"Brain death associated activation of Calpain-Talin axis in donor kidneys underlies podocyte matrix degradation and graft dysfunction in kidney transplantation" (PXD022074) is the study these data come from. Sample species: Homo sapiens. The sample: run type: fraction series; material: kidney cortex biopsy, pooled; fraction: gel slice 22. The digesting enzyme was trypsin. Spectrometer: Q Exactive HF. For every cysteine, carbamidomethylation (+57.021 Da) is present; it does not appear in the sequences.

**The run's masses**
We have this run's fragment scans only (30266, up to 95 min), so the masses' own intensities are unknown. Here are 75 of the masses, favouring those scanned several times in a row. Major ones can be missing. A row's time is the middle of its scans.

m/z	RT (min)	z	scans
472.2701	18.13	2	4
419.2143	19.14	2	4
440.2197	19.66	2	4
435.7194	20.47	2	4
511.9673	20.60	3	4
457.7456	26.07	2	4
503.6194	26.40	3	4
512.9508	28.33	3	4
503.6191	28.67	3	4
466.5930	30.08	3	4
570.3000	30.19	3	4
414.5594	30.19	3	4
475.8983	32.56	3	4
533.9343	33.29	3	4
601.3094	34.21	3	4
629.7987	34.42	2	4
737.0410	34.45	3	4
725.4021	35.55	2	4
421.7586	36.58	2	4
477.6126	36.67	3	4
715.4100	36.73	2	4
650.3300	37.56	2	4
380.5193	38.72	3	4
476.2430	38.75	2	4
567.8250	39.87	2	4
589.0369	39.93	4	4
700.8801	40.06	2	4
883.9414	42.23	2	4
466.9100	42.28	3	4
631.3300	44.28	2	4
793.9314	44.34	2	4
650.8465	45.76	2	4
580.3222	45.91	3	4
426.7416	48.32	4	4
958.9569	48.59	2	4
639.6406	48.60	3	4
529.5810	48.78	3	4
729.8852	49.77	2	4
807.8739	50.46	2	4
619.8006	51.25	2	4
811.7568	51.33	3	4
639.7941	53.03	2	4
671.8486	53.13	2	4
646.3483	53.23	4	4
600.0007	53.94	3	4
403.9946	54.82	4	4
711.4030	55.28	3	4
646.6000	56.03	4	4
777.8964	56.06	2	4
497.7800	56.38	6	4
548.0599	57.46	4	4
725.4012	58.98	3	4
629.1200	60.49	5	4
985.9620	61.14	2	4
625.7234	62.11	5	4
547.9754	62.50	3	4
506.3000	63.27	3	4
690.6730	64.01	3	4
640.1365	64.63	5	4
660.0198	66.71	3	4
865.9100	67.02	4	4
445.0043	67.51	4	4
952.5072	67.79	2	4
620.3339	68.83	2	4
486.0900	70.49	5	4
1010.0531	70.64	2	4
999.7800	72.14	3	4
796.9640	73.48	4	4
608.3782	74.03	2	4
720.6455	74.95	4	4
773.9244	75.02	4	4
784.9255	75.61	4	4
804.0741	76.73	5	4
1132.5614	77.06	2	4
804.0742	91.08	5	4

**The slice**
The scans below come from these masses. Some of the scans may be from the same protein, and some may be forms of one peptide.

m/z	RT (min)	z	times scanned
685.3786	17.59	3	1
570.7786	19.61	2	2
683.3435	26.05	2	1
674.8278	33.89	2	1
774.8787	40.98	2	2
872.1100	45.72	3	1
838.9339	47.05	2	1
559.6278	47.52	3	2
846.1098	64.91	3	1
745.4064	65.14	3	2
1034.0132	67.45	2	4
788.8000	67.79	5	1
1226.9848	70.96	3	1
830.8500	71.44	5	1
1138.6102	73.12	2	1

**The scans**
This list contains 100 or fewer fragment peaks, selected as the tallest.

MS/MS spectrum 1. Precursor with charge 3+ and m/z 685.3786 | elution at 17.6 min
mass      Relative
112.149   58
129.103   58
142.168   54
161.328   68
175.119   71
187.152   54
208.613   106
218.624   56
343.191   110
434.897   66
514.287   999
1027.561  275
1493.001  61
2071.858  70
Labelled peaks:
129.103  y1-H2O
514.287  b10++
1027.561  b10
Best candidate: NLSTEALKGLKIDPQMPAK (outside chance, 30%) or LNSGDYKTIHLSSIRPPR (outside chance, 10%)
From: Bridge-like lipid transfer protein family member 2 (BLTP2, Q14667), if the peptide is right

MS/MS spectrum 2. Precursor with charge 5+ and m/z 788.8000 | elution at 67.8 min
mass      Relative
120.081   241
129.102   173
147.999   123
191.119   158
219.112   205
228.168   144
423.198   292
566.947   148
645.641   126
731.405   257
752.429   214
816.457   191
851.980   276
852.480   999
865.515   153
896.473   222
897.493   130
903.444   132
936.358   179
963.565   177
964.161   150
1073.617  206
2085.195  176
Labelled peaks:
120.081  immonium F
423.198  b4
731.405  y13++
816.457  y15++
851.980  y16++
852.480  y16++ iso1
936.358  b9
963.565  y8
Best candidate: GHVEPGEDDLETALRETQEEAGIEAGQLTIIEGFKR via the M+2 peak (uncertain, 60%)
From: Bis(5'-nucleosyl)-tetraphosphatase [asymmetrical] (NUDT2, P50583), if the peptide is right

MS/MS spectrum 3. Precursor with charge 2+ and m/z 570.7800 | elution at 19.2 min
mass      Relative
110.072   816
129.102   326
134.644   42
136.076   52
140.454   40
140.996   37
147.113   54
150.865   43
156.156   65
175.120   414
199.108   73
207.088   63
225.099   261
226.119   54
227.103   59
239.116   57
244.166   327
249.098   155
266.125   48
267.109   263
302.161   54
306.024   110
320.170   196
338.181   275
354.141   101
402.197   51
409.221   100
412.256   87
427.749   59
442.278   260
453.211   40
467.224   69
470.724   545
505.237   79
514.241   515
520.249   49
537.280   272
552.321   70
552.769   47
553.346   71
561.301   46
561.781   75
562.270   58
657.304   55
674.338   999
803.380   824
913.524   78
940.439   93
Labelled peaks:
110.072  immonium H
136.076  immonium Y
175.120  y1
207.088  internal SH-H2O
225.099  internal SH
239.116  internal HE-CO
249.098  internal HE-H2O
266.125  internal HQ
267.109  internal HE
320.170  b3-H2O
338.181  b3
354.141  internal SHE
402.197  b7++
409.221  y3
467.224  b4
470.724  y7++
505.237  y8-H2O++
514.241  y8++
520.249  y4-NH3
537.280  y4
561.781  parent-H2O++
562.270  parent-NH3++
674.338  y5
803.380  b7
940.439  y7
Best candidate: LSHEHQAYR (secure, 99%)
From: Bis(5'-nucleosyl)-tetraphosphatase [asymmetrical] (NUDT2, P50583)

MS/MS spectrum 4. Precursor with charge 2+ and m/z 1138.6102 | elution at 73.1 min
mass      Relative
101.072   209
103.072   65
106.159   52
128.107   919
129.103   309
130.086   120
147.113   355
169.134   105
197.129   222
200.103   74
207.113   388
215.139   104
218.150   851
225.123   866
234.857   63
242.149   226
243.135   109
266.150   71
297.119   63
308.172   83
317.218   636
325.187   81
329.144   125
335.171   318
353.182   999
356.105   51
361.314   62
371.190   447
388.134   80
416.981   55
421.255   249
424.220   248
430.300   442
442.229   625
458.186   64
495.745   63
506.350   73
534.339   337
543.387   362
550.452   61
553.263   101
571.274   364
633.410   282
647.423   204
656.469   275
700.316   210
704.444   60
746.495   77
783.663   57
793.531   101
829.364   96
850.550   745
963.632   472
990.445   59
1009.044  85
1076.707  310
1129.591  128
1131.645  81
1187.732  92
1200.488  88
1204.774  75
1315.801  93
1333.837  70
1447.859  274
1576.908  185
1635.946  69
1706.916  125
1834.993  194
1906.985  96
Labelled peaks:
101.072  immonium Q
128.107  a1
129.103  y1-H2O
130.086  y1-NH3
147.113  y1
200.103  internal QA
215.139  a2
218.150  y2
225.123  b2-H2O
242.149  internal QL
243.135  b2
308.172  internal LGH
317.218  y3
329.144  internal QAE
353.182  b3-H2O
371.190  b3
388.134  internal EEE
421.255  internal LLGH
424.220  b4-H2O
430.300  y4
442.229  b4
458.186  internal QAEE
543.387  y5
553.263  b5-H2O
571.274  b5
656.469  y6
700.316  b6
793.531  y7
829.364  b7
850.550  y8
963.632  y9
1009.044  y18-NH3++
1076.707  y10
1129.591  parent-H2O++
1200.488  b10
1204.774  y11
1315.801  y12-NH3
1447.859  y13
1576.908  y14
1834.993  y16
Best candidate: [Acetyl]-ISQAEEEDQQLLGHLLLVAK (probable, 90%)
From: Adenosine 5'-monophosphoramidase HINT2 (HINT2, Q9BX68)

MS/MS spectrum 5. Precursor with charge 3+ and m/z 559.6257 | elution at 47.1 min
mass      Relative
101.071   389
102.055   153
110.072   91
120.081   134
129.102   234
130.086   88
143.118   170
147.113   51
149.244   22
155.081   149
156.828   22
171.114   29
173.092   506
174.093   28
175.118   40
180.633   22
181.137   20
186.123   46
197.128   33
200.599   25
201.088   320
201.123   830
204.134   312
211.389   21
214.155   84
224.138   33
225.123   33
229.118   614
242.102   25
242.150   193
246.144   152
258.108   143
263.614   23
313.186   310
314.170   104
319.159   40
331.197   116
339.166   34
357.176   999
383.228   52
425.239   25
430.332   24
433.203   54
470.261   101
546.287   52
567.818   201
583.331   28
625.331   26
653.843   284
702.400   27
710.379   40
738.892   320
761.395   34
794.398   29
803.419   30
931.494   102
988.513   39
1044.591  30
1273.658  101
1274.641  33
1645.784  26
Labelled peaks:
102.055  immonium E
129.102  y1-H2O
130.086  y1-NH3
147.113  y1
173.092  a2
186.123  y2-H2O
201.088  b2
204.134  y2
258.108  b3
319.159  y3
357.176  internal EGLG
433.203  y4
546.287  y5
567.818  y10++
625.331  y11++
653.843  y12++
710.379  y13++
738.892  y14++
794.398  y15-H2O++
803.419  y15++
Best candidate: AEGLGDGYRLVINDGK (secure, 99%)
From: Adenosine 5'-monophosphoramidase HINT2 (HINT2, Q9BX68)

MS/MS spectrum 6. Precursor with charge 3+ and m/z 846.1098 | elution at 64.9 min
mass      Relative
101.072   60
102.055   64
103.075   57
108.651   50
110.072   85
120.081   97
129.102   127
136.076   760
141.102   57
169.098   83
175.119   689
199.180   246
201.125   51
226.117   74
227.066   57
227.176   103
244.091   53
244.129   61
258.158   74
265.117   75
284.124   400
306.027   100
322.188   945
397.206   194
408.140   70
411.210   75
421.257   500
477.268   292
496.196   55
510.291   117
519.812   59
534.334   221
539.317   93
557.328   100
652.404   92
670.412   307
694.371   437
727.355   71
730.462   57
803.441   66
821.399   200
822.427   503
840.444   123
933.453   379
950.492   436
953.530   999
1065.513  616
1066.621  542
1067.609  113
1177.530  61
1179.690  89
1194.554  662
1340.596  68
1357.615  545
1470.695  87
Labelled peaks:
101.072  immonium Q
102.055  immonium E
120.081  immonium F
136.076  immonium Y
141.102  internal PA-CO
169.098  internal PA
175.119  y1
199.180  a2
201.125  internal SL
227.176  b2
244.091  internal DQ
244.129  internal DK
284.124  internal PAD
322.188  y2
397.206  internal LPAD
408.140  internal YED
421.257  y3
477.268  b9++
510.291  internal PADIL
534.334  y4
539.317  b5-H2O
557.328  b5
652.404  b6-H2O
670.412  b6
694.371  y5
822.427  y6
840.444  parent-NH3+++
933.453  y7-NH3
950.492  y7
953.530  b9
1065.513  y8
1066.621  b10
1177.530  y9-NH3
1179.690  b11
1194.554  y9
1340.596  y10-NH3
1357.615  y10
1470.695  y11
Best candidate: ILDKSLPADILYEDQQCLVFR (secure, 99%)
From: Adenosine 5'-monophosphoramidase HINT2 (HINT2, Q9BX68)

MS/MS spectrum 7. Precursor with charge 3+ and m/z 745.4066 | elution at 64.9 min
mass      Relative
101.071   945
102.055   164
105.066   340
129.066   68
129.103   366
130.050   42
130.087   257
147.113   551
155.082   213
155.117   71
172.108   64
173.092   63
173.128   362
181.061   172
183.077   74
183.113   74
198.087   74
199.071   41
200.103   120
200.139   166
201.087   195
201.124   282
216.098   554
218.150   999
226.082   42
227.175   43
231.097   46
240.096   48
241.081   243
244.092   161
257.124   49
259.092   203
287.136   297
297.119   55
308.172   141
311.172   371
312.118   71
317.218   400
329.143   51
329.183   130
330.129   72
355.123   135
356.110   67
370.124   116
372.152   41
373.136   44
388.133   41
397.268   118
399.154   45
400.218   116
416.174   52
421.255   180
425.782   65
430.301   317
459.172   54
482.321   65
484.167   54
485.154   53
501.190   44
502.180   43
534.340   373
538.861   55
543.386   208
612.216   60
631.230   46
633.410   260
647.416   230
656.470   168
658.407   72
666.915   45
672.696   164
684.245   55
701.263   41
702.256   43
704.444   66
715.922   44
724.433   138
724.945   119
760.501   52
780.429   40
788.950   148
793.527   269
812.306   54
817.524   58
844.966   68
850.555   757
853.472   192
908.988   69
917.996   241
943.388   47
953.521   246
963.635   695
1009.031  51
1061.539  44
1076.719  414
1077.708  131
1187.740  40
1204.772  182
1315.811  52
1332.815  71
Compared with scan 4, this peptide measures about 42.01 Da lighter. Shared peaks include that scan's y4, y5, y6, y7, y8, y9, y10 and y11. Shifted by that mass: that scan's b2 to 201.124, b3 to 329.183, b4 to 400.218.
Labelled peaks:
101.071  immonium Q
102.055  immonium E
129.103  y1-H2O
130.087  y1-NH3
147.113  y1
172.108  internal QA-CO
173.092  internal AE-CO
173.128  a2
183.077  internal AE-H2O
183.113  b2-H2O
198.087  internal SQ-H2O
200.103  internal QA
200.139  y2-H2O
201.087  internal AE
201.124  b2
216.098  internal SQ
218.150  y2
227.175  internal LL
231.097  internal EE-CO
241.081  internal EE-H2O
244.092  internal DQ
257.124  internal QQ
259.092  internal EE
287.136  internal SQA
308.172  internal LGH
311.172  b3-H2O
312.118  internal AEE-H2O
317.218  y3
329.143  internal QAE
329.183  b3
330.129  internal AEE
355.123  internal EDQ-H2O
370.124  internal EEE-H2O
372.152  internal DQQ
373.136  internal EDQ
388.133  internal EEE
397.268  y7++
400.218  b4
421.255  internal LLGH
425.782  y8++
430.301  y4
459.172  internal AEEE
482.321  y9++
501.190  internal EDQQ
502.180  internal EEDQ
538.861  y10++
543.386  y5
656.470  y6
658.407  y12-NH3++
666.915  y12++
715.922  y13-NH3++
724.433  y13++
788.950  y14++
793.527  y7
844.966  y15-NH3++
850.555  y8
853.472  y15++
908.988  y16-H2O++
917.996  y16++
953.521  y17++
963.635  y9
1009.031  b18++
1076.719  y10
1187.740  y11-NH3
1204.772  y11
1315.811  y12-NH3
Best candidate: ISQAEEEDQQLLGHLLLVAK (secure, 99%)
From: Adenosine 5'-monophosphoramidase HINT2 (HINT2, Q9BX68)

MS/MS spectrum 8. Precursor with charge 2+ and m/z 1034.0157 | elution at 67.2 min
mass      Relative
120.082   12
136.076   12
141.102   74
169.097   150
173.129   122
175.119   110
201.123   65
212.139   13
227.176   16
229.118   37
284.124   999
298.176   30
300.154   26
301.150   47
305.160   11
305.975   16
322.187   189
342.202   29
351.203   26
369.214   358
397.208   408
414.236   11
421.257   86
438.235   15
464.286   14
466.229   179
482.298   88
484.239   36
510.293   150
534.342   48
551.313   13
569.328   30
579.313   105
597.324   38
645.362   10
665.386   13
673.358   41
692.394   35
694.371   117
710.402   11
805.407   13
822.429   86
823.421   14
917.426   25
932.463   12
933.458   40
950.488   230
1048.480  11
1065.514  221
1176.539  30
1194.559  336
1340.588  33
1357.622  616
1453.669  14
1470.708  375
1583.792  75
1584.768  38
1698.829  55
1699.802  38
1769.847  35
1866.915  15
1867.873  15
Compared with scan 6, the neutral mass is about 469.29 Da lighter. Recurring here: scan 6's y4, y5, y6, y7, y8, y9, y10 and y11. Moved by the same mass: that scan's b6 to 201.123 (b2 here), b9 to 484.239 (b5 here), b10 to 597.324 (b6 here), b11 to 710.402 (b7 here).
Labelled peaks:
120.082  immonium F
136.076  immonium Y
141.102  internal PA-CO
169.097  internal PA
173.129  a2
175.119  y1
201.123  b2
227.176  internal IL
229.118  internal DI
284.124  internal PAD
298.176  b3
300.154  internal ADI
305.160  y2-NH3
322.187  y2
342.202  internal DIL
351.203  b4-H2O
369.214  b4
397.208  internal LPAD
421.257  y3
466.229  b5-H2O
484.239  b5
510.293  internal PADIL
534.342  y4
569.328  a6
579.313  b6-H2O
597.324  b6
673.358  internal PADILY
692.394  b7-H2O
694.371  y5
710.402  b7
805.407  y6-NH3
822.429  y6
933.458  y7-NH3
950.488  y7
1048.480  y8-NH3
1065.514  y8
1176.539  y9-H2O
1194.559  y9
1340.588  y10-NH3
1357.622  y10
1453.669  y11-NH3
1470.708  y11
1583.792  y12
1698.829  y13
1769.847  y14
1866.915  y15
Best candidate: SLPADILYEDQQCLVFR (secure, 99%)
From: Adenosine 5'-monophosphoramidase HINT2 (HINT2, Q9BX68)

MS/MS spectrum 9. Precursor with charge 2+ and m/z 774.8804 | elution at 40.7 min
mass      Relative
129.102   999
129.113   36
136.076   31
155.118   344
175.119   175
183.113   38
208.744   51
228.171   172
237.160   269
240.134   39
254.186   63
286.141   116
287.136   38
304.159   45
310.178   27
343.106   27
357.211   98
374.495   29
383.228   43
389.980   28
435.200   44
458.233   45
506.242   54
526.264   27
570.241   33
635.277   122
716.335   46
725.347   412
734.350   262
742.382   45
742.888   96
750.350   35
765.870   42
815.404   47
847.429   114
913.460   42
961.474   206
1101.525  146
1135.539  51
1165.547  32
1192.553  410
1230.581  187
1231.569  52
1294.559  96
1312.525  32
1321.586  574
Labelled peaks: -
Best candidate: no reliable match

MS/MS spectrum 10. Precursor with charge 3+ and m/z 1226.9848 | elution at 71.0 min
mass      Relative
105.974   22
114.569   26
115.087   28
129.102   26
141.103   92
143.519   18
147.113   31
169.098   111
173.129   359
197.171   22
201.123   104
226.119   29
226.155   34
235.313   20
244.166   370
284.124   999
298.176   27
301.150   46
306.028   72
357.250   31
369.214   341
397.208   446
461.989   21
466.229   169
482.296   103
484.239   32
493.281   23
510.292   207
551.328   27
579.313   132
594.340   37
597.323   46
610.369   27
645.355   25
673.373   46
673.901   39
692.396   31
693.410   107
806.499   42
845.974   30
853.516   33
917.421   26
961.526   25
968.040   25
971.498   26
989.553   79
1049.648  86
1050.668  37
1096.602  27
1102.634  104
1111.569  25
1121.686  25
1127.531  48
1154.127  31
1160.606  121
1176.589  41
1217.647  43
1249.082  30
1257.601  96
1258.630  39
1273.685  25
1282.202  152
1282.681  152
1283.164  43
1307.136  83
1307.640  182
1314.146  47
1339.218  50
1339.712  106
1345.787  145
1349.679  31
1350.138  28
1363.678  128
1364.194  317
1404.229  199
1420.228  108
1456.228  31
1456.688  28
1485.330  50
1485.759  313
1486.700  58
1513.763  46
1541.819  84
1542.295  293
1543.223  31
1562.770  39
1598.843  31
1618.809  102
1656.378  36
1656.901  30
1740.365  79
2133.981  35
Compared with scan 8, this peptide measures about 1611.92 Da heavier. The peaks in common include scan 8's b2, b3, b4, b5 and b6.
Labelled peaks:
129.102  y1-H2O
147.113  y1
173.129  a2
201.123  b2
226.155  y2-H2O
244.166  y2
284.124  internal PAD
298.176  b3
357.250  y3
369.214  b4
397.208  internal LPAD
466.229  b5-H2O
484.239  b5
493.281  internal PQAPV
510.292  internal PADIL
579.313  b6-H2O
594.340  internal PVHFL
597.323  b6
692.396  b7-H2O
693.410  internal PVHFLV
1049.648  y9
1307.136  b23-NH3++
1307.640  b23-NH3++ iso1
1339.218  y23++
1339.712  y23++ iso1
1345.787  y12
1541.819  y26++
Best candidate: SLPADILYEDQQCLVFRDVAPQAPVHFLVIPK (probable, 90%)
From: Adenosine 5'-monophosphoramidase HINT2 (HINT2, Q9BX68)

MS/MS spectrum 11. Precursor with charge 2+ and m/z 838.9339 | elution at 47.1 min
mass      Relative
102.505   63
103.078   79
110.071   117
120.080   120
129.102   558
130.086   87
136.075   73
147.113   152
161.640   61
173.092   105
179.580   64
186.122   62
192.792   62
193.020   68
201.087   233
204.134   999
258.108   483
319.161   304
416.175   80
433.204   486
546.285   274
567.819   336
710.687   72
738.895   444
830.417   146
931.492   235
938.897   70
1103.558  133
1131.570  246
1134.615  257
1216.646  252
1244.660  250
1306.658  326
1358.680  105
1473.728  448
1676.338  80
Same neutral mass as scan 5, in a different charge state and at about the same time. The peaks in common include that scan's b3, y1, y2, y3, y4, y5, y10++ and y14++.
Labelled peaks:
129.102  y1-H2O
130.086  y1-NH3
136.075  immonium Y
147.113  y1
173.092  a2
186.122  y2-H2O
201.087  b2
204.134  y2
258.108  b3
319.161  y3
416.175  y4-NH3
433.204  y4
546.285  y5
567.819  y10++
738.895  y14++
830.417  parent-NH3++
1131.570  b11
1134.615  y10
1244.660  b12
1306.658  y12
1358.680  b13
1473.728  b14
Best candidate: AEGLGDGYRLVINDGK (secure, 99%)
From: Adenosine 5'-monophosphoramidase HINT2 (HINT2, Q9BX68)

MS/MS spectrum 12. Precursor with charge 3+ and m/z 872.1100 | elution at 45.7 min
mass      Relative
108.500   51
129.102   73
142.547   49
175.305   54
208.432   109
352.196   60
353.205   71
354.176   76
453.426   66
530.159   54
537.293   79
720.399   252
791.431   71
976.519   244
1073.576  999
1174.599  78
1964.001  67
Labelled peaks:
352.196  y6-NH3++
354.176  internal PGGAA
537.293  y11++
720.399  y6
791.431  y7
976.519  y10
1073.576  y11
1174.599  y12
Best candidate: AGVTDGNEVAKAQQATPGGAAPTIFSR (uncertain, 60%)
From: Adenosine 5'-monophosphoramidase HINT2 (HINT2, Q9BX68), if the peptide is right

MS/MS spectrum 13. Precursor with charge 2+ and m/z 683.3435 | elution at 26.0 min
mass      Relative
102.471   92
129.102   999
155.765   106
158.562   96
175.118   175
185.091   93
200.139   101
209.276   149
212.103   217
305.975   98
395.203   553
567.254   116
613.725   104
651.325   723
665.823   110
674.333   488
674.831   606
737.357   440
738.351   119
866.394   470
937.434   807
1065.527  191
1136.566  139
Labelled peaks:
175.118  y1
200.139  internal AK
212.103  b2-H2O
395.203  y3
567.254  y5
674.333  parent-H2O++
674.831  parent-NH3++
737.357  y7
866.394  y8
937.434  y9
1065.527  y10
1136.566  y11
Best candidate: QTAKAEGLGDGYR (secure, 99%)
From: Adenosine 5'-monophosphoramidase HINT2 (HINT2, Q9BX68)

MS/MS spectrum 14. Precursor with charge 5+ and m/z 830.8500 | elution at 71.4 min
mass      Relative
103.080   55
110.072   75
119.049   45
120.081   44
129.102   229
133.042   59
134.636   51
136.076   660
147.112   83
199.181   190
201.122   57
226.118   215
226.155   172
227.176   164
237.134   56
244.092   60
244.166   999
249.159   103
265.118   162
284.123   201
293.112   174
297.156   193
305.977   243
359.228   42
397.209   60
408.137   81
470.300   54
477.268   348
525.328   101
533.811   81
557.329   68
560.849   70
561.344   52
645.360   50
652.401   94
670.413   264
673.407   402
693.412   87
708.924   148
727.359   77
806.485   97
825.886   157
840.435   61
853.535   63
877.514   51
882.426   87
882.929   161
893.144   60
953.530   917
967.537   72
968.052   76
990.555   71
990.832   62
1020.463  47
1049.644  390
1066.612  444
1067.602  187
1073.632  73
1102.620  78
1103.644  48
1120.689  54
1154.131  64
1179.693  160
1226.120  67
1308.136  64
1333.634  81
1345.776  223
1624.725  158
Labelled peaks:
110.072  immonium H
120.081  immonium F
129.102  y1-H2O
133.042  immonium C(cam)
136.076  immonium Y
147.112  y1
199.181  a2
201.122  internal SL
226.118  internal PQ
226.155  y2-H2O
227.176  b2
237.134  internal VH
244.092  internal DQ
244.166  y2
265.118  internal YE-CO
284.123  internal PAD
293.112  internal YE
297.156  internal APQ
397.209  internal LPAD
408.137  internal YED
470.300  b4
477.268  b9++
525.328  y9++
533.811  b10++
557.329  b5
560.849  y10++
645.360  y17+++
652.401  b6-H2O
670.413  b6
673.407  y12++
693.412  internal PVHFLV
708.924  y13++
853.535  y7
893.144  y23+++
953.530  b9
967.537  y17++
1049.644  y9
1066.612  b10
1073.632  y19++
1103.644  y10-NH3
1120.689  y10
1179.693  b11
1308.136  b22-H2O++
1345.776  y12
Best candidate: ILDKSLPADILYEDQQCLVFRDVAPQAPVHFLVIPK via the M+2 peak (favoured, 70%) or ILDKSLPADILYEDQ[Deamidated]QCLVFRDVAPQAPVHFLVIPK via the M+1 peak (outside chance, 10%) or ILDKSLPADILYEDQQ[Deamidated]CLVFRDVAPQAPVHFLVIPK via the M+1 peak (outside chance, 10%)
From: Adenosine 5'-monophosphoramidase HINT2 (HINT2, Q9BX68)

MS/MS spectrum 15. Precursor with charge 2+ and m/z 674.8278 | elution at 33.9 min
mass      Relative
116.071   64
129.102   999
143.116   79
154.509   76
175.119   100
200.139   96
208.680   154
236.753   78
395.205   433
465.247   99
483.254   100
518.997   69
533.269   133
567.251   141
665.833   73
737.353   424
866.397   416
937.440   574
Compared with scan 13, this peptide measures about 17.03 Da lighter. Shared peaks include scan 13's y1, y3, y5, y7, y8 and y9.
Labelled peaks:
175.119  y1
200.139  internal AK
395.205  y3
465.247  b5-H2O
483.254  b5
533.269  y10++
567.251  y5
665.833  parent-H2O++
737.353  y7
866.397  y8
937.440  y9
Best candidate: [Gln->pyro-Glu]-QTAKAEGLGDGYR (secure, 99%)
From: Adenosine 5'-monophosphoramidase HINT2 (HINT2, Q9BX68)

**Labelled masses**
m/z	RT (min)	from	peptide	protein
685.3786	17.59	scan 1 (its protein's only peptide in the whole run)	NLSTEALKGLKIDPQMPAK (only a guess)	BLTP2, if the peptide is right (rests on one peptide)
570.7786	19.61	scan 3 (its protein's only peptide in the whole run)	LSHEHQAYR	NUDT2 (rests on one peptide)
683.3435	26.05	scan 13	QTAKAEGLGDGYR	HINT2
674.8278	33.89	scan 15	[Gln->pyro-Glu]-QTAKAEGLGDGYR	HINT2
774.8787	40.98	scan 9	not assigned	-
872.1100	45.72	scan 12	AGVTDGNEVAKAQQATPGGAAPTIFSR (uncertain)	HINT2, if the peptide is right
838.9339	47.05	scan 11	AEGLGDGYRLVINDGK	HINT2
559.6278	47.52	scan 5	AEGLGDGYRLVINDGK	HINT2
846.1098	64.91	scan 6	ILDKSLPADILYEDQQCLVFR	HINT2
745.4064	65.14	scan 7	ISQAEEEDQQLLGHLLLVAK	HINT2
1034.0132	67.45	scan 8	SLPADILYEDQQCLVFR	HINT2
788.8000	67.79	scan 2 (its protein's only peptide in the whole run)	GHVEPGEDDLETALRETQEEAGIEAGQLTIIEGFKR via the M+2 peak (uncertain)	NUDT2, if the peptide is right (rests on one peptide)
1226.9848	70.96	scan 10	SLPADILYEDQQCLVFRDVAPQAPVHFLVIPK	HINT2
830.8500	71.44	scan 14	ILDKSLPADILYEDQQCLVFRDVAPQAPVHFLVIPK via the M+2 peak (uncertain)	HINT2
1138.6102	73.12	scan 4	[Acetyl]-ISQAEEEDQQLLGHLLLVAK	HINT2

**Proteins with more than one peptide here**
- Scans 4, 5, 6, 7, 8, 10, 11, 13, 14 and 15: 7 peptides of Adenosine 5'-monophosphoramidase HINT2 (HINT2, Q9BX68). These scans cover residues 59-94 and 100-139 of its 163 residues. Scan 12 may belong here too.